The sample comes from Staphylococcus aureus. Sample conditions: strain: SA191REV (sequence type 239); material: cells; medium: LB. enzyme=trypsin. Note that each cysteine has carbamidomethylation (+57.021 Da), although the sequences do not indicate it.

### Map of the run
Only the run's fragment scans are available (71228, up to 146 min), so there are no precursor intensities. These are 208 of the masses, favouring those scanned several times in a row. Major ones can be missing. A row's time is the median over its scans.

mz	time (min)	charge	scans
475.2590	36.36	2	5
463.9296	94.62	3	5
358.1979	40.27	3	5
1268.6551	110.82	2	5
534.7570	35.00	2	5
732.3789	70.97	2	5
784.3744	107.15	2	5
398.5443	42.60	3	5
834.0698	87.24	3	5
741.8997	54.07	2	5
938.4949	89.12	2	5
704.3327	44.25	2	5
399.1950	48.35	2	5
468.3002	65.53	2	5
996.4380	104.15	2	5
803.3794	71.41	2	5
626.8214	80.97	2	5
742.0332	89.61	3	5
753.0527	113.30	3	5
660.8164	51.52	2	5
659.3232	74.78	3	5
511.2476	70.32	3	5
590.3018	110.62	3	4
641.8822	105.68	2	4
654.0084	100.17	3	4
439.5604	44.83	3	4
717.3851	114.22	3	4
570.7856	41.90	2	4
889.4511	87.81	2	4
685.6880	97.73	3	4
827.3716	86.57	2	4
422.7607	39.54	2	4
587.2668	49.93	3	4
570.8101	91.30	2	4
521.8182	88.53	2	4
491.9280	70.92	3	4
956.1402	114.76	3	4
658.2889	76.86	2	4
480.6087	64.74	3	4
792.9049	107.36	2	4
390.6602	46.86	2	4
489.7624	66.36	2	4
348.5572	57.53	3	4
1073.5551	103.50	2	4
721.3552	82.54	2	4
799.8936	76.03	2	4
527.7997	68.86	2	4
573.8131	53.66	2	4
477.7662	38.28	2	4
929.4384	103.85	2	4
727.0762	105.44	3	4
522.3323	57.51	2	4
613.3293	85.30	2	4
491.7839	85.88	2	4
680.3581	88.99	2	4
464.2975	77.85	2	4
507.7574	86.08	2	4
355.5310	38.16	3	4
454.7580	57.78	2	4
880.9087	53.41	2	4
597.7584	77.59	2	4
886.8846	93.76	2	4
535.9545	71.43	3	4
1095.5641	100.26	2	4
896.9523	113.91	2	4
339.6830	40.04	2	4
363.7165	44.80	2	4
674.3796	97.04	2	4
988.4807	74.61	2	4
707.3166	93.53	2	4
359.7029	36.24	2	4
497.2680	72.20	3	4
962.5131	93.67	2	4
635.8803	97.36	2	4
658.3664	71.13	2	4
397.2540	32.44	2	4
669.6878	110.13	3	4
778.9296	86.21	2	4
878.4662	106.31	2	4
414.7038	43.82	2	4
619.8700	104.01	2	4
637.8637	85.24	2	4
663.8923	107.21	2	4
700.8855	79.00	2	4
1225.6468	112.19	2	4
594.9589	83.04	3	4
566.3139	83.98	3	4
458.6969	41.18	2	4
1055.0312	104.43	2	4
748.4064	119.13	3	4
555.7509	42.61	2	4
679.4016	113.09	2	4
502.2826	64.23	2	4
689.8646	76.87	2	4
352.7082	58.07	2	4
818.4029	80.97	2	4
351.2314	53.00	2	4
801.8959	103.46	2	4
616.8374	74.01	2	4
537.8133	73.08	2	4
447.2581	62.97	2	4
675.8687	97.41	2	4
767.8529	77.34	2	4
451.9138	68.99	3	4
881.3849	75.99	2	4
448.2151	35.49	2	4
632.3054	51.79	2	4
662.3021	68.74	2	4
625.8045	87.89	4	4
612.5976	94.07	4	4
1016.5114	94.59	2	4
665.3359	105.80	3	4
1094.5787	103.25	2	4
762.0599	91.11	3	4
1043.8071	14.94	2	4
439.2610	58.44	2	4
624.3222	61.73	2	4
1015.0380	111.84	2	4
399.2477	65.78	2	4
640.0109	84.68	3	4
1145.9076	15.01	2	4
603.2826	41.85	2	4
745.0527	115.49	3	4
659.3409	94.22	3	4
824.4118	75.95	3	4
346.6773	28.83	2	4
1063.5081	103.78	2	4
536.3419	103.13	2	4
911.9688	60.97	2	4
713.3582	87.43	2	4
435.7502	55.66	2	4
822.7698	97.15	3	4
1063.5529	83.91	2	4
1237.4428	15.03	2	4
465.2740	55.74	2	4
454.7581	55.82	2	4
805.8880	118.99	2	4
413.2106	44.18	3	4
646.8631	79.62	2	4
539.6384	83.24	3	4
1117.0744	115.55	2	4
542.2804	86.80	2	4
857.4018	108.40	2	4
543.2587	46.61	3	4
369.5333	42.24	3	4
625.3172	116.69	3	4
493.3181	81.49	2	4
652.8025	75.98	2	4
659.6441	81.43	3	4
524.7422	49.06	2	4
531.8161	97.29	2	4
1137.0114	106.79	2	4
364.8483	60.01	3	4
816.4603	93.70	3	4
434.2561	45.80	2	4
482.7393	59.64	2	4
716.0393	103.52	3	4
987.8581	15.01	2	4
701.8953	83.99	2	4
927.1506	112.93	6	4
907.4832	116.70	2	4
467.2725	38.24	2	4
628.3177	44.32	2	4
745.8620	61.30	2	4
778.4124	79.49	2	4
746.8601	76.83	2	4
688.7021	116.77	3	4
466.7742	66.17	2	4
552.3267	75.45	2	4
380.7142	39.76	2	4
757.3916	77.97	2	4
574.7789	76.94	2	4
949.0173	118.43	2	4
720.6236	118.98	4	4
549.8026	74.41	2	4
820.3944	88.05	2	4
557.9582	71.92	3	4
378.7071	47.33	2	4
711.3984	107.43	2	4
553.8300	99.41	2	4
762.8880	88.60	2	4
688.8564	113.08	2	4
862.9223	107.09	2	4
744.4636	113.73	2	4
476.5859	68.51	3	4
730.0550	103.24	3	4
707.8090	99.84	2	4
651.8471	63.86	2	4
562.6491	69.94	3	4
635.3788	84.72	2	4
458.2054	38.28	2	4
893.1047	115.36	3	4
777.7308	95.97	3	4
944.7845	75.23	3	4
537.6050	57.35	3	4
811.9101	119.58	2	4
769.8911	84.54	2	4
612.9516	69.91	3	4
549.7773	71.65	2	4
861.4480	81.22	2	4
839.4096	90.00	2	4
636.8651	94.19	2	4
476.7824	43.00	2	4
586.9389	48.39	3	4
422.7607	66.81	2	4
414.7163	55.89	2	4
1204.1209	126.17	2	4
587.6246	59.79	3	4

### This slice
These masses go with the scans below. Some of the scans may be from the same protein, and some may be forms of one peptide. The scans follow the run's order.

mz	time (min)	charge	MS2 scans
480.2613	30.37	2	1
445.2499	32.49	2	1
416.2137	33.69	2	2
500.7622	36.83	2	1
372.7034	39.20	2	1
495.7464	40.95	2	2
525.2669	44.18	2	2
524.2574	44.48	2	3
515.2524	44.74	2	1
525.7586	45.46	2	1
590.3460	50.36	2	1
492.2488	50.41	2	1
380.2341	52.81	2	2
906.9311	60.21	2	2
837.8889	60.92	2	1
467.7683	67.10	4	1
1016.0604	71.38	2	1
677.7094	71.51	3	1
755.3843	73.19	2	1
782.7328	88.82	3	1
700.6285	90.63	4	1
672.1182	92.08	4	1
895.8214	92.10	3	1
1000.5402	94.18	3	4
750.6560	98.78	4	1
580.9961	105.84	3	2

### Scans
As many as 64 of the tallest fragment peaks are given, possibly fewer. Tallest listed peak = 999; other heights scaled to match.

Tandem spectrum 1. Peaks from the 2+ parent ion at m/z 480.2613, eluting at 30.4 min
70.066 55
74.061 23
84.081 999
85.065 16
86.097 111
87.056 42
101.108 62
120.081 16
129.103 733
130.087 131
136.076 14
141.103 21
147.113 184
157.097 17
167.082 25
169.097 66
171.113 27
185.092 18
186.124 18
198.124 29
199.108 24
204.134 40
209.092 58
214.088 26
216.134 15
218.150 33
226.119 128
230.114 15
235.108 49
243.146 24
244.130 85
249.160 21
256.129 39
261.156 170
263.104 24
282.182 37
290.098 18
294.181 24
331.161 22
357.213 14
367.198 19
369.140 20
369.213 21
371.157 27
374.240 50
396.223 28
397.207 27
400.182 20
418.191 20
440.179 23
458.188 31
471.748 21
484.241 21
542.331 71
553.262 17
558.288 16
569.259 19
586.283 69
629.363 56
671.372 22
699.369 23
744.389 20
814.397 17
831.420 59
Putative peptide: KSDSPALNK
Assignment confidence: 99%
Fragment matches: y1+ 147.113 | y2+ 261.156 | y3+ 374.240 | y5+ 542.331 | y6+ 629.363 | y7+ 744.389 | y8+ 831.420 | b2+ 216.134 | b3+ 331.161 | b4+ 418.191 | b6+ 586.283 | b7+ 699.369 | y1-H2O+ 129.103 | y1-NH3+ 130.087 | y2-H2O+ 243.146 | y2-NH3+ 244.130 | y3-NH3+ 357.213 | y8-NH3+ 814.397 | b2-H2O+ 198.124 | b2-NH3+ 199.108 | b4-H2O+ 400.182 | b6-NH3+ 569.259 | a1+ 101.108 | a6+ 558.288 | a7+ 671.372 | precursor-NH3++ 471.748 | int SPA 256.129 | int PAL 282.182 | int SDS 290.098 | int SPAL 369.213 | int DSPA 371.157 | int PALN 396.223 | imm P 70.066 | imm K-NH3 84.081 | imm L/I 86.097 | imm N 87.056

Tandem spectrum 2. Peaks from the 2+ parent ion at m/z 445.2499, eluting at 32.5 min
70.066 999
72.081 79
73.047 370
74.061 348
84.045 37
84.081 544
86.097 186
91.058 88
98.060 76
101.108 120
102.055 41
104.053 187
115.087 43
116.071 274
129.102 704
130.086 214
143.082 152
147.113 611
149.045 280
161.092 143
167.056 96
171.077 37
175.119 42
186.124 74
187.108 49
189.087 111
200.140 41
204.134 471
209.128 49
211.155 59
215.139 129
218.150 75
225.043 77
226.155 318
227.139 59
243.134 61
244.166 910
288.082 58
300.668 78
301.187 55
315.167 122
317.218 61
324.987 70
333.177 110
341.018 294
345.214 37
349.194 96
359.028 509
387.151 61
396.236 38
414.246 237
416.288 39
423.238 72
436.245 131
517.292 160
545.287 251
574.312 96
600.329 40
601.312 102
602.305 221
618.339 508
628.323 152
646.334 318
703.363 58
Putative peptide: RVGTMTPK
Assignment confidence: 95%
Fragment matches: y1+ 147.113 | y2+ 244.166 | y3+ 345.214 | b4+ 414.246 | b5+ 545.287 | b6+ 646.334 | y1-H2O+ 129.102 | y1-NH3+ 130.086 | y2-H2O+ 226.155 | y2-NH3+ 227.139 | b4-H2O+ 396.236 | b6-H2O+ 628.323 | a5+ 517.292 | a6+ 618.339 | precursor-H2O++ 436.245 | imm P 70.066 | imm V 72.081 | imm T 74.061 | imm K-NH3 84.081 | imm K 101.108 | imm M 104.053

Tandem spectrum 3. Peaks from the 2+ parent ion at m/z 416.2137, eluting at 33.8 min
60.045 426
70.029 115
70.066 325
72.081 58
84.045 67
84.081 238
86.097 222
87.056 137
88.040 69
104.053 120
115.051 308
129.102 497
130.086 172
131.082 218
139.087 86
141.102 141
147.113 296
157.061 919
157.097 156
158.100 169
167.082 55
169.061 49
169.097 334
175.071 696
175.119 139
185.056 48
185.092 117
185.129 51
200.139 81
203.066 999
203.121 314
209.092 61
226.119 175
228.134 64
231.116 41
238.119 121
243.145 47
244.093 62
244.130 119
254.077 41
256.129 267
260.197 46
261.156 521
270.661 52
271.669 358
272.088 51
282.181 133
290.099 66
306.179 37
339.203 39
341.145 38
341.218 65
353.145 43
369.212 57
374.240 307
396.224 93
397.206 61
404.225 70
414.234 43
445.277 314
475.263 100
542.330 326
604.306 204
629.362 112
Against scan 1, this peptide measures about 128.10 Da lighter. Shared peaks include scan 1's y1+, y2+, y3+, y5+ and y6+. Moved by the same mass: that scan's b3+ to 203.066 (b2+ here), b4+ to 290.099 (b3+ here).
Putative peptide: SDSPALNK
Assignment confidence: 99%
Fragment matches: y1+ 147.113 | y2+ 261.156 | y3+ 374.240 | y4+ 445.277 | y5+ 542.330 | y5++ 271.669 | y6+ 629.362 | b2+ 203.066 | b3+ 290.099 | y1-H2O+ 129.102 | y1-NH3+ 130.086 | y2-H2O+ 243.145 | y2-NH3+ 244.130 | y6-H2O++ 306.179 | b2-H2O+ 185.056 | b3-H2O+ 272.088 | a1+ 60.045 | a2+ 175.071 | int PA-CO 141.102 | int SP-CO 157.097 | int SP-H2O 167.082 | int PA 169.097 | int SP 185.092 | int AL 185.129 | int LN-CO 200.139 | int LN 228.134 | int SPA-H2O 238.119 | int SPA 256.129 | int PAL 282.181 | int SPAL 369.212 | int PALN 396.224 | imm P 70.066 | imm K-NH3 84.081 | imm L/I 86.097 | imm N 87.056 | imm D 88.040

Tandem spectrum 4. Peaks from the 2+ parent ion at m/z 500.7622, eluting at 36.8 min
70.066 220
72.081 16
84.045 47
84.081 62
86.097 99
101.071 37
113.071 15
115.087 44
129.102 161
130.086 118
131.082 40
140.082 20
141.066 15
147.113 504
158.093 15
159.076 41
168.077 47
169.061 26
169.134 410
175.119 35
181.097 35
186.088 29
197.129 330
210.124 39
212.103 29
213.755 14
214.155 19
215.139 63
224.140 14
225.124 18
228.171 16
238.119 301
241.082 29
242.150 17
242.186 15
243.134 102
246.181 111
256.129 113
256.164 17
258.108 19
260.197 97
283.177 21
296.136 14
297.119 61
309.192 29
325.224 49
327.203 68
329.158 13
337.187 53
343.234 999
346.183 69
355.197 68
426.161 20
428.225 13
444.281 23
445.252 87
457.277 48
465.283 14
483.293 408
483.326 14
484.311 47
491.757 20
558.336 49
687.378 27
Putative peptide: QGQEIVGNR
Assignment confidence: 90%
Fragment matches: y1+ 175.119 | y3+ 346.183 | y4+ 445.252 | y5+ 558.336 | y6+ 687.378 | b2+ 186.088 | y3-NH3+ 329.158 | y4-NH3+ 428.225 | b2-H2O+ 168.077 | b2-NH3+ 169.061 | b3-H2O+ 296.136 | b3-NH3+ 297.119 | b4-NH3+ 426.161 | a1+ 101.071 | a2+ 158.093 | precursor-H2O++ 491.757 | imm V 72.081 | imm E-H2O 84.045 | imm L/I 86.097

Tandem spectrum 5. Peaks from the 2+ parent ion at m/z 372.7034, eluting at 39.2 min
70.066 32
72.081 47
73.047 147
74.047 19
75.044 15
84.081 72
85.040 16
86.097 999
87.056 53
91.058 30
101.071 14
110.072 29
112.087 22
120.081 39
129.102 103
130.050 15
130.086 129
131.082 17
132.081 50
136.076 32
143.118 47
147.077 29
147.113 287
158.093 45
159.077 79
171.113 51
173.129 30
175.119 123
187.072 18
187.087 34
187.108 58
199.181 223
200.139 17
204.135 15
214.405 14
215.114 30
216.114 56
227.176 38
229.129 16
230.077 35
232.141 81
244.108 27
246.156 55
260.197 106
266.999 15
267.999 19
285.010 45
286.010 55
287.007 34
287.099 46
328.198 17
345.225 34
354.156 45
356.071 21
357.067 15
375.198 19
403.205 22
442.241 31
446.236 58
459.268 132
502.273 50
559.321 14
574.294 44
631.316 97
Putative peptide: LGDNIGR
Assignment confidence: 99%
Fragment matches: y1+ 175.119 | y2+ 232.141 | y3+ 345.225 | y4+ 459.268 | y5+ 574.294 | y6+ 631.316 | b2+ 171.113 | y1-NH3+ 158.093 | y2-NH3+ 215.114 | y3-NH3+ 328.198 | y4-NH3+ 442.241 | a2+ 143.118 | int DN 230.077 | int GDN 287.099 | imm L/I 86.097 | imm N 87.056 | imm R-NH3 112.087

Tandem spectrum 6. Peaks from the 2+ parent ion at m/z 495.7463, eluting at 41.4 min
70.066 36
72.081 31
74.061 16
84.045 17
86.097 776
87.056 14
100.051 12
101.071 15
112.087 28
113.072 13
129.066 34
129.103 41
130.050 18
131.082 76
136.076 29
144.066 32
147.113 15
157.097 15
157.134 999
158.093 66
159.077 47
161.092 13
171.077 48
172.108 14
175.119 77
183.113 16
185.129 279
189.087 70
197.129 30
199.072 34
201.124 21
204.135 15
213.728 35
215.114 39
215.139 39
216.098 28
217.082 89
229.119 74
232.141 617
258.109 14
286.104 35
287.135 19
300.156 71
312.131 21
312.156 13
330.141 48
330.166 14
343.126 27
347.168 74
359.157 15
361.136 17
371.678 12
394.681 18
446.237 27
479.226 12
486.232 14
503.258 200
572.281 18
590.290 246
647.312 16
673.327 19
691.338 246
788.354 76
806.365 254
Putative peptide: ALDTSGVDGR
Assignment confidence: 99%
Fragment matches: y1+ 175.119 | y2+ 232.141 | y3+ 347.168 | y4+ 446.237 | y5+ 503.258 | y6+ 590.290 | y7+ 691.338 | y8+ 806.365 | b2+ 185.129 | b3+ 300.156 | y1-NH3+ 158.093 | y2-NH3+ 215.114 | y3-NH3+ 330.141 | y5-NH3+ 486.232 | y6-H2O+ 572.281 | y6-NH3++ 287.135 | y7-H2O+ 673.327 | y8-H2O+ 788.354 | y8-H2O++ 394.681 | a2+ 157.134 | int GV-CO 129.103 | int GV 157.097 | int TS-CO 161.092 | int TS-H2O 171.077 | int TS 189.087 | int DT-H2O 199.072 | int LD-CO 201.124 | int DT 217.082 | int LD 229.119 | int LDT-H2O 312.156 | int LDT 330.166 | int SGVD 359.157 | int DTSG 361.136 | imm V 72.081 | imm T 74.061 | imm L/I 86.097 | imm R-NH3 112.087

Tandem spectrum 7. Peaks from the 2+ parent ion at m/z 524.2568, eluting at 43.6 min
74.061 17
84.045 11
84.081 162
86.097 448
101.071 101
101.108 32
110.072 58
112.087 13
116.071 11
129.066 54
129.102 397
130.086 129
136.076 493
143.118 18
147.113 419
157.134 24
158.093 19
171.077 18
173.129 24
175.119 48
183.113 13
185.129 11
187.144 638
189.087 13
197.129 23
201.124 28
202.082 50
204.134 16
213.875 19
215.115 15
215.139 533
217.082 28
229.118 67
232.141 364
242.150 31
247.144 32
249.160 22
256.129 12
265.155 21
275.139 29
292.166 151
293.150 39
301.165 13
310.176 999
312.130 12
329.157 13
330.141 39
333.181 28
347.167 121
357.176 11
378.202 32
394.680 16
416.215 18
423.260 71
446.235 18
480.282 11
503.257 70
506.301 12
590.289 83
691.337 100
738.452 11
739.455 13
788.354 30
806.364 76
Compared with scan 6, this peptide measures about 57.02 Da heavier. Recurring here: scan 6's y1+, y2+, y3+, y4+, y5+, y6+, y7+ and y8+. Moved by the same mass: that scan's b2+ to 242.150 (b3+ here), b3+ to 357.176 (b4+ here).
Putative peptide: GALDTSGVDGR
Assignment confidence: 99%
Fragment matches: y1+ 175.119 | y2+ 232.141 | y3+ 347.167 | y4+ 446.235 | y5+ 503.257 | y6+ 590.289 | y7+ 691.337 | y8+ 806.364 | b2+ 129.066 | b3+ 242.150 | b4+ 357.176 | y1-NH3+ 158.093 | y2-NH3+ 215.115 | y3-H2O+ 329.157 | y3-NH3+ 330.141 | y8-H2O+ 788.354 | y8-H2O++ 394.680 | a2+ 101.071 | imm T 74.061 | imm L/I 86.097 | imm R-NH3 112.087

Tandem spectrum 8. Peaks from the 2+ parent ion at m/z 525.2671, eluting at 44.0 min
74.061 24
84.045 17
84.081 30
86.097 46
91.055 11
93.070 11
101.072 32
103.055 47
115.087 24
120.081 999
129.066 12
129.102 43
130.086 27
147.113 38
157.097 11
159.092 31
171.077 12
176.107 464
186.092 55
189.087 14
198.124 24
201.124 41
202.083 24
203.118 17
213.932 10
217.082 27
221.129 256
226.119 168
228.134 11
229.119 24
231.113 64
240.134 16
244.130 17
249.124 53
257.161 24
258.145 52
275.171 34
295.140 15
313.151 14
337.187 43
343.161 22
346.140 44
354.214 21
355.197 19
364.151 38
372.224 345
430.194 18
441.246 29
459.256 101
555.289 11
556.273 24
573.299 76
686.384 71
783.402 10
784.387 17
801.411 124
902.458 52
Putative peptide: FTDLNSPQK
Assignment confidence: 99%
Fragment matches: y1+ 147.113 | y2+ 275.171 | y3+ 372.224 | y4+ 459.256 | y5+ 573.299 | y6+ 686.384 | y7+ 801.411 | y8+ 902.458 | b2+ 249.124 | b3+ 364.151 | y1-H2O+ 129.102 | y1-NH3+ 130.086 | y2-H2O+ 257.161 | y2-NH3+ 258.145 | y3-H2O+ 354.214 | y3-NH3+ 355.197 | y4-H2O+ 441.246 | y5-H2O+ 555.289 | y5-NH3+ 556.273 | y7-H2O+ 783.402 | y7-NH3+ 784.387 | b2-H2O+ 231.113 | b3-H2O+ 346.140 | a2+ 221.129 | int TD-CO 189.087 | int PQ-CO 198.124 | int DL-CO 201.124 | int NS 202.083 | int TD 217.082 | int PQ 226.119 | int LN 228.134 | int DL 229.119 | int SPQ-H2O 295.140 | int SPQ 313.151 | int DLN 343.161 | int DLNS 430.194 | imm T 74.061 | imm Q-NH3 84.045 | imm K-NH3 84.081 | imm L/I 86.097 | imm Q 101.072 | imm F 120.081

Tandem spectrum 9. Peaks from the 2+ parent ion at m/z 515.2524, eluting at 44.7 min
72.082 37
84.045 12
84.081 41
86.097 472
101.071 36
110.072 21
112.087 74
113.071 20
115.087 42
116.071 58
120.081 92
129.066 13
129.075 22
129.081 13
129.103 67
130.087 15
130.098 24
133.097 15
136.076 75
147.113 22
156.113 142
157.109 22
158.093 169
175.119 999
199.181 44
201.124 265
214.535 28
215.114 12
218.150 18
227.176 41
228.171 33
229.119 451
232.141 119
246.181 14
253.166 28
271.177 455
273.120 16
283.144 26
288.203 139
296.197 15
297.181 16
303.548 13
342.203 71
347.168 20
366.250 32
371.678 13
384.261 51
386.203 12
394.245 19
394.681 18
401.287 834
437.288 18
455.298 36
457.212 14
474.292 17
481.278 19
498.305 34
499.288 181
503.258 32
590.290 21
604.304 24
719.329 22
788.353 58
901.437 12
Putative peptide: GALDT(-18.01)SGVDGR
Assignment confidence: 45%
Competing matches: GALD(-18.01)TSGVDGR (confidence 40%); another sequence or form (confidence 15%)
These differ only in where the modification sits.
Fragment matches under the best match: y1+ 175.119 | y2+ 232.141 | y3+ 347.168 | y5+ 503.258 | y6+ 590.290 | y8+ 788.353 | y8++ 394.681 | y9+ 901.437 | b2+ 129.066 | y1-H2O+ 157.109 | y1-NH3+ 158.093 | y2-NH3+ 215.114 | a2+ 101.071 | imm V 72.082 | imm L/I 86.097 | imm R-NH3 112.087

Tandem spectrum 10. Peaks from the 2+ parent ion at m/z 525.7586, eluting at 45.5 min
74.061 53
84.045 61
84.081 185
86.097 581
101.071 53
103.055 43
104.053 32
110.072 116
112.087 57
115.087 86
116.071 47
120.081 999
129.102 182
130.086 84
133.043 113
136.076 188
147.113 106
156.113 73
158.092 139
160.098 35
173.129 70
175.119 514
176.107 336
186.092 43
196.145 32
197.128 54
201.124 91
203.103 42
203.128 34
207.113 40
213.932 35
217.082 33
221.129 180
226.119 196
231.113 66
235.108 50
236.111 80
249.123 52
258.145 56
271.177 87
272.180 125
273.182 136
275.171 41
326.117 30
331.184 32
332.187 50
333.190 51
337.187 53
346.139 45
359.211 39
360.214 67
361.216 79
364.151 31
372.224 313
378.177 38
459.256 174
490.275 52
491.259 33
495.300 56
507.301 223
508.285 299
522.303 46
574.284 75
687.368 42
Compared with scan 8, the neutral mass is about 0.98 Da heavier. Shared peaks include that scan's b2+, b3+, y1+, y2+, y3+ and y4+. Moved by the same mass: that scan's y5+ to 574.284, y6+ to 687.368.
Putative peptide: FTDLN(+0.98)SPQK
Assignment confidence: 99%
Fragment matches: y1+ 147.113 | y2+ 275.171 | y3+ 372.224 | y4+ 459.256 | y5+ 574.284 | y6+ 687.368 | b2+ 249.123 | b3+ 364.151 | y1-H2O+ 129.102 | y1-NH3+ 130.086 | y2-NH3+ 258.145 | b2-H2O+ 231.113 | b3-H2O+ 346.139 | a2+ 221.129 | imm T 74.061 | imm Q-NH3 84.045 | imm K-NH3 84.081 | imm L/I 86.097 | imm Q 101.071 | imm F 120.081

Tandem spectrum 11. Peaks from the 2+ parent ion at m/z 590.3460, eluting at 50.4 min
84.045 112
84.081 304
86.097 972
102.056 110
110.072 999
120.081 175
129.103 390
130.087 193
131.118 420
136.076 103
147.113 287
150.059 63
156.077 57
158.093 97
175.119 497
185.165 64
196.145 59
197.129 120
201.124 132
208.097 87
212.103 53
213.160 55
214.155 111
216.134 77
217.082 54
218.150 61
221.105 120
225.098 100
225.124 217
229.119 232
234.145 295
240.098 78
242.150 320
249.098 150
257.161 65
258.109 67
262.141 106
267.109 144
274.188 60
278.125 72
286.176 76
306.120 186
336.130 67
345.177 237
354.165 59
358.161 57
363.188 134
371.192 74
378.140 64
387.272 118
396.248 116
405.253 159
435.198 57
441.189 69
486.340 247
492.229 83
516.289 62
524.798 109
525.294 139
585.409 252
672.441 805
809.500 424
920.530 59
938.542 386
Putative peptide: LQEHSVVLVR
Assignment confidence: 99%
Fragment matches: y1+ 175.119 | y2+ 274.188 | y3+ 387.272 | y4+ 486.340 | y5+ 585.409 | y6+ 672.441 | y7+ 809.500 | y7++ 405.253 | y8+ 938.542 | b2+ 242.150 | b3+ 371.192 | y1-NH3+ 158.093 | y2-NH3+ 257.161 | y7-H2O++ 396.248 | y8-H2O+ 920.530 | y9-H2O++ 524.798 | y9-NH3++ 525.294 | b2-NH3+ 225.124 | b3-NH3+ 354.165 | a2+ 214.155 | int VL-CO 185.165 | int VL 213.160 | int HS 225.098 | int QE-H2O 240.098 | int EH-H2O 249.098 | int QE 258.109 | int EH 267.109 | int SVV 286.176 | imm E-H2O 84.045 | imm L/I 86.097 | imm E 102.056 | imm H 110.072

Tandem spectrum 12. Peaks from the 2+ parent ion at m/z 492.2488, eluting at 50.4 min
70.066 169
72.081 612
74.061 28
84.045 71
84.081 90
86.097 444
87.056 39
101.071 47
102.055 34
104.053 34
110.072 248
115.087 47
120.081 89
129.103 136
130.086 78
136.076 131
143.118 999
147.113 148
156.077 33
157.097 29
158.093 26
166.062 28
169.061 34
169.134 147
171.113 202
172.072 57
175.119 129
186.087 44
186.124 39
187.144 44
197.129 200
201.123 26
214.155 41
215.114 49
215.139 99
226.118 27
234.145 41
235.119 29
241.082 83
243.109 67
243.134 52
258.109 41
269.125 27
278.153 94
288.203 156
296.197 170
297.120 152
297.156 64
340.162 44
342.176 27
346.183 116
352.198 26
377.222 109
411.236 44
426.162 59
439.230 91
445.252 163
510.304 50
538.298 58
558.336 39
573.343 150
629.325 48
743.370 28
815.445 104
Relative to scan 4, the neutral mass is about 17.03 Da lighter. Recurring here: scan 4's y1+, y3+, y4+ and y5+. Moved by the same mass: scan 4's b2+ to 169.061.
Putative peptide: (-17.03)-QGQEIVGNR
Assignment confidence: 99%
Fragment matches: y1+ 175.119 | y3+ 346.183 | y4+ 445.252 | y5+ 558.336 | y7+ 815.445 | b2+ 169.061 | b3+ 297.120 | b4+ 426.162 | y1-NH3+ 158.093 | a1+ 84.045 | a3+ 269.125 | imm V 72.081 | imm L/I 86.097 | imm N 87.056 | imm Q 101.071 | imm E 102.055

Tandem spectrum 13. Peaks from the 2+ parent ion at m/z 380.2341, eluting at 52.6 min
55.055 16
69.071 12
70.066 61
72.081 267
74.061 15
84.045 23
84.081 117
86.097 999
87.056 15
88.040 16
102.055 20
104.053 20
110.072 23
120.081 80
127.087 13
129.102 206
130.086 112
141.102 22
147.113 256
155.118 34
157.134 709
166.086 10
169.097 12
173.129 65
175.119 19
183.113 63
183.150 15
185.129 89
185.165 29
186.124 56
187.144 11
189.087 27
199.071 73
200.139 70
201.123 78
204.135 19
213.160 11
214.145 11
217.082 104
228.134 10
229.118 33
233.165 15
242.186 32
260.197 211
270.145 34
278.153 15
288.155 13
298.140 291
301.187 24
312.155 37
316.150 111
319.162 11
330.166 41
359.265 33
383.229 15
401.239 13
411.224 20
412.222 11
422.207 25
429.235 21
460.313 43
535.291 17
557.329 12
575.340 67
Putative peptide: ALDTVIK
Assignment confidence: 99%
Fragment matches: y1+ 147.113 | y2+ 260.197 | y3+ 359.265 | y4+ 460.313 | y5+ 575.340 | b2+ 185.129 | y1-H2O+ 129.102 | y1-NH3+ 130.086 | y2-H2O+ 242.186 | y5-H2O+ 557.329 | a2+ 157.134 | int TV-CO 173.129 | int TV-H2O 183.113 | int VI-CO 185.165 | int DT-CO 189.087 | int DT-H2O 199.071 | int TV 201.123 | int VI 213.160 | int DT 217.082 | int LD 229.118 | int DTV-H2O 298.140 | int LDT-H2O 312.155 | int DTV 316.150 | int LDT 330.166 | int LDTV 429.235 | imm V 72.081 | imm T 74.061 | imm K-NH3 84.081 | imm L/I 86.097 | imm D 88.040

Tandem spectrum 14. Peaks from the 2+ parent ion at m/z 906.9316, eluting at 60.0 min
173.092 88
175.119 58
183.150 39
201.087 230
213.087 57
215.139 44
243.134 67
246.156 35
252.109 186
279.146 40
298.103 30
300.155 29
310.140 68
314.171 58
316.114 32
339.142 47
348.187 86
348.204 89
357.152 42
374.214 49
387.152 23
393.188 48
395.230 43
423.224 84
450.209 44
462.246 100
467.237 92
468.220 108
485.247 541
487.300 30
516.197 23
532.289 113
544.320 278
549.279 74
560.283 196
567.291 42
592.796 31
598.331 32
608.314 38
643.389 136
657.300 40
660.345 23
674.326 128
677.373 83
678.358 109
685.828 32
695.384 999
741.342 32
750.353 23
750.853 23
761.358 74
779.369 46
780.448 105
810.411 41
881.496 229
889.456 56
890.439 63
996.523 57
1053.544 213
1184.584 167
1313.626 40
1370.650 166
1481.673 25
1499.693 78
Putative peptide: AEIEGEMGDTHVGLQAR
Assignment confidence: 99%
Fragment matches: y1+ 175.119 | y2+ 246.156 | y3+ 374.214 | y4+ 487.300 | y5+ 544.320 | y6+ 643.389 | y7+ 780.448 | y8+ 881.496 | y9+ 996.523 | y10+ 1053.544 | y11+ 1184.584 | y11++ 592.796 | y12+ 1313.626 | y13+ 1370.650 | y13++ 685.828 | y14+ 1499.693 | y14++ 750.353 | b2+ 201.087 | b3+ 314.171 | y14-H2O+ 1481.673 | y14-H2O++ 741.342 | a2+ 173.092 | int EGE-H2O 298.103 | int IEG 300.155 | int EGE 316.114 | y14++ 13C 750.853

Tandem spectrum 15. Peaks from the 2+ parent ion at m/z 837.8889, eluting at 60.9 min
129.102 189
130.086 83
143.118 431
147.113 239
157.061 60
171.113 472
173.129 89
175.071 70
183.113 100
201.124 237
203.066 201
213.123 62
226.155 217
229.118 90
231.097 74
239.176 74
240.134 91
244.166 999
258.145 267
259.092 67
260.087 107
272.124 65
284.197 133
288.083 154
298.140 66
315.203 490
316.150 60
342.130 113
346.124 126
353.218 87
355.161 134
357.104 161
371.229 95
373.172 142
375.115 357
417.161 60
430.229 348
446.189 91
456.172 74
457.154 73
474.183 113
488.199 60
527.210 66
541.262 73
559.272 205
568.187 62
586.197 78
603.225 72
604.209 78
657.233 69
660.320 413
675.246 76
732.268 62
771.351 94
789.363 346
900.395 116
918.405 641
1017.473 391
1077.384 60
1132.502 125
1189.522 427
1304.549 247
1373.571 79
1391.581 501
Putative peptide: LGISDGDVEETEDAPK
Assignment confidence: 99%
Fragment matches: y1+ 147.113 | y2+ 244.166 | y3+ 315.203 | y4+ 430.229 | y5+ 559.272 | y6+ 660.320 | y7+ 789.363 | y8+ 918.405 | y9+ 1017.473 | y10+ 1132.502 | y11+ 1189.522 | y12+ 1304.549 | y13+ 1391.581 | b2+ 171.113 | b3+ 284.197 | b4+ 371.229 | y1-H2O+ 129.102 | y1-NH3+ 130.086 | y2-H2O+ 226.155 | y5-H2O+ 541.262 | y7-H2O+ 771.351 | y8-H2O+ 900.395 | y13-H2O+ 1373.571 | b4-H2O+ 353.218 | a2+ 143.118 | int IS-CO 173.129 | int SD-CO 175.071 | int IS-H2O 183.113 | int IS 201.124 | int SD 203.066 | int VE 229.118 | int ET 231.097 | int GIS-H2O 240.134 | int GIS 258.145 | int EE 259.092 | int SDG 260.087 | int GDV 272.124 | int DGD 288.083 | int ISD-H2O 298.140 | int ISD 316.150 | int TED 346.124 | int GISD 373.172 | int SDGD 375.115 | int TEDA 417.161

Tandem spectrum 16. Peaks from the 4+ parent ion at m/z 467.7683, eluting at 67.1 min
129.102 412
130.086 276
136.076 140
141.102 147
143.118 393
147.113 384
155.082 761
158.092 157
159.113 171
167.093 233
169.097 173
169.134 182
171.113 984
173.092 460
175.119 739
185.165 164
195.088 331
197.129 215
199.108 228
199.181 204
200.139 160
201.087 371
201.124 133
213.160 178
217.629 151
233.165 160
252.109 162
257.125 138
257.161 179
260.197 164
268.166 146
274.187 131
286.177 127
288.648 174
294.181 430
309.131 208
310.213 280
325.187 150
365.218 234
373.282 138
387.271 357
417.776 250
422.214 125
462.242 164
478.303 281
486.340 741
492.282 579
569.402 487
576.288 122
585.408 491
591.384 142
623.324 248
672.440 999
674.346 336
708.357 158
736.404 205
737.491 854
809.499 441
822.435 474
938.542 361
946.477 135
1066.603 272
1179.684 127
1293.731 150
Compared with scan 11, this peptide measures about 688.37 Da heavier. Shared peaks include scan 11's y1+, y2+, y3+, y4+, y5+, y6+, y7+ and y8+.
Putative peptide: IPGIGHNLQEHSVVLVR
Assignment confidence: 99%
Fragment matches: y1+ 175.119 | y2+ 274.187 | y3+ 387.271 | y4+ 486.340 | y5+ 585.408 | y6+ 672.440 | y7+ 809.499 | y8+ 938.542 | y9+ 1066.603 | y10+ 1179.684 | y11+ 1293.731 | b3+ 268.166 | y1-NH3+ 158.092 | y2-NH3+ 257.161 | int SVV 286.177 | int GHN 309.131 | int PGIG 325.187 | int IGHN 422.214 | int PGIGHN 576.288

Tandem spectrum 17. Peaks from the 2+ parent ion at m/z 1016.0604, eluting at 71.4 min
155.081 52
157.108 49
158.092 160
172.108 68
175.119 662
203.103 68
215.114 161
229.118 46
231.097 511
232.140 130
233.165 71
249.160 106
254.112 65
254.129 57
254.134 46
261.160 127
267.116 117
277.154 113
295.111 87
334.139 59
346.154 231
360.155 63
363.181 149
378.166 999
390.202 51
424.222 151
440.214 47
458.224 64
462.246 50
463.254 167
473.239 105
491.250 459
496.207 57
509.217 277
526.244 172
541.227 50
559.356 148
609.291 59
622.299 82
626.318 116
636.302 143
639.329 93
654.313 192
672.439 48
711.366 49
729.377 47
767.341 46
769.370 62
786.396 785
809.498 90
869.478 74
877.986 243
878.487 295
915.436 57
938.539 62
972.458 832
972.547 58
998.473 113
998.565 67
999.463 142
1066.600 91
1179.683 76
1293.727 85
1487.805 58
Relative to scan 16, this peptide measures about 163.06 Da heavier. The peaks in common include that scan's y1+, y6+, y7+, y8+, y9+, y10+ and y11+.
Putative peptide: YIPGIGHNLQEHSVVLVR
Assignment confidence: 99%
Fragment matches: y1+ 175.119 | y6+ 672.439 | y7+ 809.498 | y8+ 938.539 | y9+ 1066.600 | y10+ 1179.683 | y11+ 1293.727 | y13+ 1487.805 | y16++ 877.986 | b2+ 277.154 | y1-H2O+ 157.108 | y1-NH3+ 158.092 | y16-NH3++ 869.478 | a2+ 249.160 | y16++ 13C 878.487

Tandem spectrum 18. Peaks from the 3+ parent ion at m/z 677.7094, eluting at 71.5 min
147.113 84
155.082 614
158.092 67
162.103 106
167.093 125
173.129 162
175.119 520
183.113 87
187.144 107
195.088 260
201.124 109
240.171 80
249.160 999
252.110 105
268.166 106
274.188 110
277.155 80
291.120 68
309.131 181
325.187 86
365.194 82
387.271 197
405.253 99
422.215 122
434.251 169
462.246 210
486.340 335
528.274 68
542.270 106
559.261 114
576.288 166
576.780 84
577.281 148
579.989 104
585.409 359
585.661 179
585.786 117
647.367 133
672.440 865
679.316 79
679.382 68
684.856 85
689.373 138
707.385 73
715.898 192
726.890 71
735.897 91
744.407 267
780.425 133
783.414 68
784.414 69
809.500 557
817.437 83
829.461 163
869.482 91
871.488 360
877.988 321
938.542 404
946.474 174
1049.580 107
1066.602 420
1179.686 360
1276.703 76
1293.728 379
Same neutral mass as scan 17, at another charge and at about the same time. The peaks in common include that scan's y1+, y6+, y7+, y8+, y9+, y10+, y11+ and y16++.
Putative peptide: YIPGIGHNLQEHSVVLVR
Assignment confidence: 99%
Fragment matches: y1+ 175.119 | y2+ 274.188 | y3+ 387.271 | y4+ 486.340 | y5+ 585.409 | y6+ 672.440 | y7+ 809.500 | y7++ 405.253 | y8+ 938.542 | y9+ 1066.602 | y10+ 1179.686 | y11+ 1293.728 | y11++ 647.367 | y12++ 715.898 | y13++ 744.407 | y15++ 829.461 | y16++ 877.988 | y16+++ 585.661 | b2+ 277.155 | y1-NH3+ 158.092 | y9-NH3+ 1049.580 | y11-NH3+ 1276.703 | y12-NH3++ 707.385 | y13-NH3++ 735.897 | y16-NH3++ 869.482 | a2+ 249.160 | int PG 155.082 | int GH-CO 167.093 | int GH 195.088 | int HN 252.110 | int IPG 268.166 | int GHN 309.131 | int PGIG 325.187 | int HNL 365.194 | int IGHN 422.215 | int PGIGH 462.246 | int PGIGHN 576.288

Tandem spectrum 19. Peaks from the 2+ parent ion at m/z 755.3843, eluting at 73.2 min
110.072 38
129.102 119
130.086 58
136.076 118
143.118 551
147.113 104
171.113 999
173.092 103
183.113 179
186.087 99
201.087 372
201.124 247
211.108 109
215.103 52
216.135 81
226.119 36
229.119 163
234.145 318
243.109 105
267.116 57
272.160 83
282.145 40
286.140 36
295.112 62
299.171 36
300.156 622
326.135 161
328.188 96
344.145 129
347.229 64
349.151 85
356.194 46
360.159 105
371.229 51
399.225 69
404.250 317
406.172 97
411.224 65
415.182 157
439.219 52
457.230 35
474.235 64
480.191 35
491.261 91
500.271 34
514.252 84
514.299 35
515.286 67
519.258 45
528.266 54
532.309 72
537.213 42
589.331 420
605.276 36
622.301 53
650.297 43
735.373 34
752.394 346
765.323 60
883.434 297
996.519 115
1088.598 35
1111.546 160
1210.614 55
Putative peptide: VAEVDIMYGQGISK
Assignment confidence: 99%
Fragment matches: y1+ 147.113 | y2+ 234.145 | y3+ 347.229 | y4+ 404.250 | y5+ 532.309 | y6+ 589.331 | y7+ 752.394 | y8+ 883.434 | y9+ 996.519 | y10+ 1111.546 | y11+ 1210.614 | b2+ 171.113 | b3+ 300.156 | b4+ 399.225 | b5+ 514.252 | y1-H2O+ 129.102 | y1-NH3+ 130.086 | y2-H2O+ 216.135 | y5-H2O+ 514.299 | y5-NH3+ 515.286 | y7-NH3+ 735.373 | b3-H2O+ 282.145 | a2+ 143.118 | a3+ 272.160 | a4+ 371.229 | int AE-CO 173.092 | int IS-H2O 183.113 | int GQ 186.087 | int AE 201.087 | int IS 201.124 | int EV-H2O 211.108 | int VD 215.103 | int EV 229.119 | int GQG 243.109 | int MY-CO 267.116 | int MY 295.112 | int QGI 299.171 | int EVD-H2O 326.135 | int VDI 328.188 | int EVD 344.145 | int YGQ 349.151 | int GQGI 356.194 | int DIM 360.159 | int YGQG 406.172 | int AEVD 415.182 | int EVDI 457.230 | int MYGQ 480.191 | imm Y 136.076

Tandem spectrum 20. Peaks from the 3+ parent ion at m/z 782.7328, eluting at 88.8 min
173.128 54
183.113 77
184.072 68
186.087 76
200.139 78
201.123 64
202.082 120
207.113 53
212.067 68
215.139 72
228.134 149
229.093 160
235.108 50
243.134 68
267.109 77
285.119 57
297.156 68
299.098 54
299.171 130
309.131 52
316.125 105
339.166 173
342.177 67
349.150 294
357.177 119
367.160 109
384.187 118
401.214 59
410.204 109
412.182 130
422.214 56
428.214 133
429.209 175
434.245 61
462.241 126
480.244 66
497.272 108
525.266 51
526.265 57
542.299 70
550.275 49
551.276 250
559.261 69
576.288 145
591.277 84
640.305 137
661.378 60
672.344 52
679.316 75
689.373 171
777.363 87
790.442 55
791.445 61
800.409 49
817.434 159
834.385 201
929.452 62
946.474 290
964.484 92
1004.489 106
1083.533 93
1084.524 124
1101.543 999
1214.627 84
Putative peptide: LSNNIEINAYIPGIGHNLQEH
Assignment confidence: 99%
Fragment matches: y2+ 285.119 | y4+ 526.265 | y5+ 640.305 | y6+ 777.363 | y7+ 834.385 | y9+ 1004.489 | y10+ 1101.543 | y10++ 551.276 | y11+ 1214.627 | b2+ 201.123 | b4+ 429.209 | b5+ 542.299 | y2-H2O+ 267.109 | y8-H2O+ 929.452 | y10-H2O+ 1083.533 | y10-NH3+ 1084.524 | b2-H2O+ 183.113 | b3-H2O+ 297.156 | b4-NH3+ 412.182 | b5-NH3+ 525.266 | a2+ 173.128 | a4+ 401.214 | int SN-H2O 184.072 | int NA 186.087 | int NI-CO 200.139 | int SN 202.082 | int AY-CO 207.113 | int IE-CO 215.139 | int NI 228.134 | int NN 229.093 | int AY 235.108 | int IE 243.134 | int INA 299.171 | int GHN 309.131 | int SNN 316.125 | int NIE-H2O 339.166 | int NNI 342.177 | int NAY 349.150 | int NIE 357.177 | int IGHN 422.214 | int EINA 428.214 | int PGIGHN 576.288

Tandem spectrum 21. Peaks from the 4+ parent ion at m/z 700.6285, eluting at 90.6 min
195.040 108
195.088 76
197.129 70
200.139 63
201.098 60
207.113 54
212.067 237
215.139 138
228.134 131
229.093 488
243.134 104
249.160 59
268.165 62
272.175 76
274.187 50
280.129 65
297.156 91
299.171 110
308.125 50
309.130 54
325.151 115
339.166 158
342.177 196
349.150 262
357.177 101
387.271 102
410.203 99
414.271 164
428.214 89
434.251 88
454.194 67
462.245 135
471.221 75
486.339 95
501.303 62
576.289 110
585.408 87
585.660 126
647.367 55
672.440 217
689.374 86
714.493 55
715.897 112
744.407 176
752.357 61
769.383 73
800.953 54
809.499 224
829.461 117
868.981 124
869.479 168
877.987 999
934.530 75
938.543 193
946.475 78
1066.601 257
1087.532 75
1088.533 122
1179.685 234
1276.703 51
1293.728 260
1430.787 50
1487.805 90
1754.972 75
Relative to scan 18, the neutral mass is about 768.38 Da heavier. Shared peaks include scan 18's y10+, y11+, y11++, y12++, y13++, y15++, y16++ and y16+++.
Putative peptide: NNIEINAYIPGIGHNLQEHSVVLVR
Assignment confidence: 99%
Fragment matches: y2+ 274.187 | y3+ 387.271 | y4+ 486.339 | y5+ 585.408 | y6+ 672.440 | y7+ 809.499 | y8+ 938.543 | y9+ 1066.601 | y10+ 1179.685 | y11+ 1293.728 | y11++ 647.367 | y12+ 1430.787 | y12++ 715.897 | y13+ 1487.805 | y13++ 744.407 | y14++ 800.953 | y15++ 829.461 | y16+ 1754.972 | y16++ 877.987 | y16+++ 585.660 | y17++ 934.530 | b2+ 229.093 | b3+ 342.177 | b4+ 471.221 | b7+ 769.383 | y11-NH3+ 1276.703 | y16-H2O++ 868.981 | y16-NH3++ 869.479 | b2-NH3+ 212.067 | b3-NH3+ 325.151 | b4-NH3+ 454.194 | b7-NH3+ 752.357 | a2+ 201.098 | int GH 195.088 | int NI-CO 200.139 | int IE-CO 215.139 | int NI 228.134 | int IE 243.134 | int IPG 268.165 | int INA 299.171 | int GHN 309.130 | int NIE-H2O 339.166 | int NAY 349.150 | int NIE 357.177 | int EINA 428.214 | int PGIGH 462.245 | int PGIGHN 576.289

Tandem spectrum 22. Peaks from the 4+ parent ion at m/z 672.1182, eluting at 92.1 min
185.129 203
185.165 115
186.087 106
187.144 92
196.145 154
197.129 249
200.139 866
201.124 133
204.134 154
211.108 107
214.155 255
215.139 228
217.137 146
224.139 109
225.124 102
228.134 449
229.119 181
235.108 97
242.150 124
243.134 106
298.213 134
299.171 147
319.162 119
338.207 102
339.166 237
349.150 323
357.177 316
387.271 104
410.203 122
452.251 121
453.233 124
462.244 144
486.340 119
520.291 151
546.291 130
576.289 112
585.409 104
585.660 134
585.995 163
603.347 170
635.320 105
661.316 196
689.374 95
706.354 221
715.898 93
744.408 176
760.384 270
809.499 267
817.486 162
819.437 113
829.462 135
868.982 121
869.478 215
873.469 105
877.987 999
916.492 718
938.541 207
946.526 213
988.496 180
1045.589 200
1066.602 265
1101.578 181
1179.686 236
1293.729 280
Relative to scan 21, the neutral mass is about 114.04 Da lighter. Shared peaks include that scan's y9+, y10+, y11+, y12++, y13++, y15++, y16++ and y16+++. Shifted by that mass: scan 21's b3+ to 228.134 (b2+ here), b4+ to 357.177 (b3+ here).
Putative peptide: NIEINAYIPGIGHNLQEHSVVLVR
Assignment confidence: 99%
Fragment matches: y3+ 387.271 | y4+ 486.340 | y5+ 585.409 | y7+ 809.499 | y8+ 938.541 | y9+ 1066.602 | y10+ 1179.686 | y11+ 1293.729 | y12++ 715.898 | y13++ 744.408 | y15++ 829.462 | y16++ 877.987 | y16+++ 585.660 | b2+ 228.134 | b3+ 357.177 | y16-H2O++ 868.982 | y16-NH3++ 869.478 | b2-NH3+ 211.108 | b3-H2O+ 339.166 | b4-H2O+ 452.251 | b4-NH3+ 453.233 | a2+ 200.139 | int NA 186.087 | int LQ-CO 214.155 | int IE-CO 215.139 | int IE-H2O 225.124 | int AY 235.108 | int LQ 242.150 | int IE 243.134 | int INA 299.171 | int NAY 349.150 | int PGIGH 462.244 | int PGIGHN 576.289 | y16+++ 13C 585.995

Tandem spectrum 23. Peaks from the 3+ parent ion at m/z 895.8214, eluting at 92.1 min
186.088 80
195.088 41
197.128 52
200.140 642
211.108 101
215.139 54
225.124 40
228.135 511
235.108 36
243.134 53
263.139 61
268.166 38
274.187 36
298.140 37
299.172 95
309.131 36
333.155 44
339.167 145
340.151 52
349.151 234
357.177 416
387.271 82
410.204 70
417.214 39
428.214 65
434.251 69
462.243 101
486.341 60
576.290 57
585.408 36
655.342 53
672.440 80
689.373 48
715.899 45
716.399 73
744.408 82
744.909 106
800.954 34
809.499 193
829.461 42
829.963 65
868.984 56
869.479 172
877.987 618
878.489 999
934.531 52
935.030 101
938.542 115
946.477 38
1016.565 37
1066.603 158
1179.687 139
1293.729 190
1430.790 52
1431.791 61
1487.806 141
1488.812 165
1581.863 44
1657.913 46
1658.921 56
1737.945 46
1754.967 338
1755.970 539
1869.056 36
Same neutral mass as scan 22, at another charge and at about the same time. The peaks in common include scan 22's y8+, y9+, y10+, y11+, y12++, y13++, y15++ and y16++.
Putative peptide: NIEINAYIPGIGHNLQEHSVVLVR
Assignment confidence: 99%
Fragment matches: y2+ 274.187 | y3+ 387.271 | y4+ 486.341 | y5+ 585.408 | y6+ 672.440 | y7+ 809.499 | y8+ 938.542 | y9+ 1066.603 | y10+ 1179.687 | y11+ 1293.729 | y12+ 1430.790 | y12++ 715.899 | y13+ 1487.806 | y13++ 744.408 | y14++ 800.954 | y15+ 1657.913 | y15++ 829.461 | y16+ 1754.967 | y16++ 877.987 | y17++ 934.531 | b2+ 228.135 | b3+ 357.177 | b6+ 655.342 | y16-NH3+ 1737.945 | y16-H2O++ 868.984 | y16-NH3++ 869.479 | b2-NH3+ 211.108 | b3-H2O+ 339.167 | b3-NH3+ 340.151 | a2+ 200.140 | int NA 186.088 | int GH 195.088 | int IE-CO 215.139 | int IE-H2O 225.124 | int AY 235.108 | int IE 243.134 | int IPG 268.166 | int INA 299.172 | int GHN 309.131 | int NAY 349.151 | int EINA 428.214 | int PGIGH 462.243 | int PGIGHN 576.290 | y12++ 13C 716.399 | y13++ 13C 744.909 | y15++ 13C 829.963 | y16++ 13C 878.489 | y17++ 13C 935.030 | y12+ 13C 1431.791 | y13+ 13C 1488.812 | y15+ 13C 1658.921 | y16+ 13C 1755.970

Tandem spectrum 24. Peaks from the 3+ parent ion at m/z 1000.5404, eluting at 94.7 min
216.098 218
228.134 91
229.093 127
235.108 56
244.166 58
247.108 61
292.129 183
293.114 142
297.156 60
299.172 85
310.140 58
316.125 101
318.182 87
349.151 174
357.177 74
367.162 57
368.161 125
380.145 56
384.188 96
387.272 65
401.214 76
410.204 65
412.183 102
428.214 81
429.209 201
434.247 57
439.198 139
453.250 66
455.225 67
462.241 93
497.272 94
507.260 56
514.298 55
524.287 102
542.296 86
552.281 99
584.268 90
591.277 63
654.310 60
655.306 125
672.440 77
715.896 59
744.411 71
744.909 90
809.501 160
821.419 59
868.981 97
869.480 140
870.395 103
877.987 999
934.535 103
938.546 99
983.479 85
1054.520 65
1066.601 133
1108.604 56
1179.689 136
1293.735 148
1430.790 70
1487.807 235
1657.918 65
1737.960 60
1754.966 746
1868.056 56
Against scan 21, the neutral mass is about 200.11 Da heavier. Shared peaks include scan 21's y11+, y12+, y12++, y13+, y13++, y16+, y16++ and y17++. Shifted by that mass: scan 21's b2+ to 429.209 (b4+ here), b3+ to 542.296 (b5+ here).
Putative peptide: LSNNIEINAYIPGIGHNLQEHSVVLVR
Assignment confidence: 99%
Fragment matches: y3+ 387.272 | y6+ 672.440 | y7+ 809.501 | y8+ 938.546 | y9+ 1066.601 | y10+ 1179.689 | y11+ 1293.735 | y12+ 1430.790 | y12++ 715.896 | y13+ 1487.807 | y13++ 744.411 | y15+ 1657.918 | y16+ 1754.966 | y16++ 877.987 | y17+ 1868.056 | y17++ 934.535 | y20++ 1108.604 | b4+ 429.209 | b5+ 542.296 | y16-NH3+ 1737.960 | y16-H2O++ 868.981 | y16-NH3++ 869.480 | b3-H2O+ 297.156 | b4-NH3+ 412.183 | b5-H2O+ 524.287 | b6-NH3+ 654.310 | a4+ 401.214 | a5+ 514.298 | int NI 228.134 | int NN 229.093 | int AY 235.108 | int INA 299.172 | int SNN 316.125 | int NAY 349.151 | int NIE 357.177 | int EINA 428.214 | y13++ 13C 744.909

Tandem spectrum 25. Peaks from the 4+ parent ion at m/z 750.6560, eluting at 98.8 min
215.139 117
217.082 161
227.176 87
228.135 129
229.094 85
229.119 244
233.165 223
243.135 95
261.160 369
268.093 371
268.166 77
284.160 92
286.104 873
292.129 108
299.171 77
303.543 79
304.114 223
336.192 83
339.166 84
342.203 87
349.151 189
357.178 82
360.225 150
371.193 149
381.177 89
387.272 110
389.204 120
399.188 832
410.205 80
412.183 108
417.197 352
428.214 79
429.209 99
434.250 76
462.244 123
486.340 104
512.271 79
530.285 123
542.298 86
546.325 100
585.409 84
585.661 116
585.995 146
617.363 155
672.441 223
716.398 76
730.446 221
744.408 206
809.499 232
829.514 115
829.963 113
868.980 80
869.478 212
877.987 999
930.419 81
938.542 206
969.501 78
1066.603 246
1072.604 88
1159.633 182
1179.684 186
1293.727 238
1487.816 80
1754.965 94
Same neutral mass as scan 24, in a different charge state, but 4 min later. Recurring here: that scan's y8+, y9+, y10+, y11+, y13+, y13++, y16+ and y16++.
Putative peptide: LSNNIEINAYIPGIGHNLQEHSVVLVR
Assignment confidence: 99%
Fragment matches: y3+ 387.272 | y4+ 486.340 | y5+ 585.409 | y6+ 672.441 | y7+ 809.499 | y8+ 938.542 | y9+ 1066.603 | y10+ 1179.684 | y11+ 1293.727 | y13+ 1487.816 | y13++ 744.408 | y16+ 1754.965 | y16++ 877.987 | y16+++ 585.661 | b4+ 429.209 | b5+ 542.298 | b9+ 969.501 | y16-H2O++ 868.980 | y16-NH3++ 869.478 | b4-NH3+ 412.183 | int GIG 228.135 | int IPG 268.166 | int INA 299.171 | int NIE-H2O 339.166 | int NAY 349.151 | int NIE 357.178 | int LQE 371.193 | int EINA 428.214 | int PGIGH 462.244 | y16+++ 13C 585.995

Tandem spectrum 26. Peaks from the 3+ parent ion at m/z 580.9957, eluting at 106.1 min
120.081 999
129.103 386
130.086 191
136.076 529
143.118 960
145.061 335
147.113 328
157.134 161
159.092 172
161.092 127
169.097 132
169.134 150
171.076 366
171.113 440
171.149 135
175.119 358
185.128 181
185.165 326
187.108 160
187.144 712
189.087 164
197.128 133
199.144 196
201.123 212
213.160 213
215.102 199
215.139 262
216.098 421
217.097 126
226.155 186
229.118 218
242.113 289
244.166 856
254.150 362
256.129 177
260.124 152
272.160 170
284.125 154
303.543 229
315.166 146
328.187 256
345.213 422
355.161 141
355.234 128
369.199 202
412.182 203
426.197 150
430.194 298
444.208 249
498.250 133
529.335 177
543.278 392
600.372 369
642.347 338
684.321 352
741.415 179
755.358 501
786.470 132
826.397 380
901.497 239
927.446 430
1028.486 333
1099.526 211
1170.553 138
Putative peptide: SGAVDIVVVDSVAALTPK
Assignment confidence: 99%
Fragment matches: y1+ 147.113 | y2+ 244.166 | y3+ 345.213 | y5+ 529.335 | y6+ 600.372 | y8+ 786.470 | y9+ 901.497 | b2+ 145.061 | b3+ 216.098 | b4+ 315.166 | b5+ 430.194 | b6+ 543.278 | b7+ 642.347 | b8+ 741.415 | y1-H2O+ 129.103 | y1-NH3+ 130.086 | y2-H2O+ 226.155 | y3-NH3+ 328.187 | b5-H2O+ 412.182 | int VAAL 355.234
Probably co-isolated: GITITSAATTAAWEGHR, 3+, precursor 581.63. Ions: b2+ 171.113 | y1+ 175.119 | b3+ 272.160 | y3+ 369.199 | y5+ 684.321 | y6+ 755.358 | y7+ 826.397 | y8+ 927.446 | y9+ 1028.486 | y10+ 1099.526

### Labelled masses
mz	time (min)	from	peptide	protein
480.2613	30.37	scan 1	KSDSPALNK	rpsL
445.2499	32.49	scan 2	RVGTMTPK	rpsL
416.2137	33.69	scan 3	SDSPALNK	rpsL
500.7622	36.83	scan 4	QGQEIVGNR	recA
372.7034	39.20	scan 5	LGDNIGR	recA
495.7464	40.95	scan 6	ALDTSGVDGR	rpsL
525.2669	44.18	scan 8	FTDLNSPQK	rpsL
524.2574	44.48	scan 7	GALDTSGVDGR	rpsL
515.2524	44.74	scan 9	GALDT(-18.01)SGVDGR (site uncertain)	rpsL
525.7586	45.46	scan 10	FTDLN(+0.98)SPQK	rpsL
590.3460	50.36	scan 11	LQEHSVVLVR	rpsL
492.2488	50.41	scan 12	(-17.03)-QGQEIVGNR	recA
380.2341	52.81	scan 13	ALDTVIK	recA
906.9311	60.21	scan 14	AEIEGEMGDTHVGLQAR	recA
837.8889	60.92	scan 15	LGISDGDVEETEDAPK	recA
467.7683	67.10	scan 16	IPGIGHNLQEHSVVLVR	rpsL
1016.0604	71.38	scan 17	YIPGIGHNLQEHSVVLVR	rpsL
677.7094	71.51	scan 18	YIPGIGHNLQEHSVVLVR	rpsL
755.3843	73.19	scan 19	VAEVDIMYGQGISK	recA
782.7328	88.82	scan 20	LSNNIEINAYIPGIGHNLQEH	rpsL
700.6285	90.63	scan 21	NNIEINAYIPGIGHNLQEHSVVLVR	rpsL
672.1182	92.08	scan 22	NIEINAYIPGIGHNLQEHSVVLVR	rpsL
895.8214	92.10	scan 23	NIEINAYIPGIGHNLQEHSVVLVR	rpsL
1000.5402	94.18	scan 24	LSNNIEINAYIPGIGHNLQEHSVVLVR	rpsL
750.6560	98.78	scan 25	LSNNIEINAYIPGIGHNLQEHSVVLVR	rpsL
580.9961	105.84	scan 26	SGAVDIVVVDSVAALTPK	recA

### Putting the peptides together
- Scans 1, 2, 3, 6, 7, 8, 9, 10, 11, 16, 17, 18, 20, 21, 22, 23, 24 and 25: 13 peptides of Small ribosomal subunit protein uS12 (rpsL, P0A0G7). These scans cover residues 18-26, 35-43, 49-56, 70-96 and 113-123 of its 137 residues.
- Scans 4, 5, 12, 13, 14, 15, 19 and 26: 7 peptides of Protein RecA (recA, P68845). These scans cover residues 8-14, 28-34, 134-168, 232-240, 256-269 and 326-341 of its 347 residues.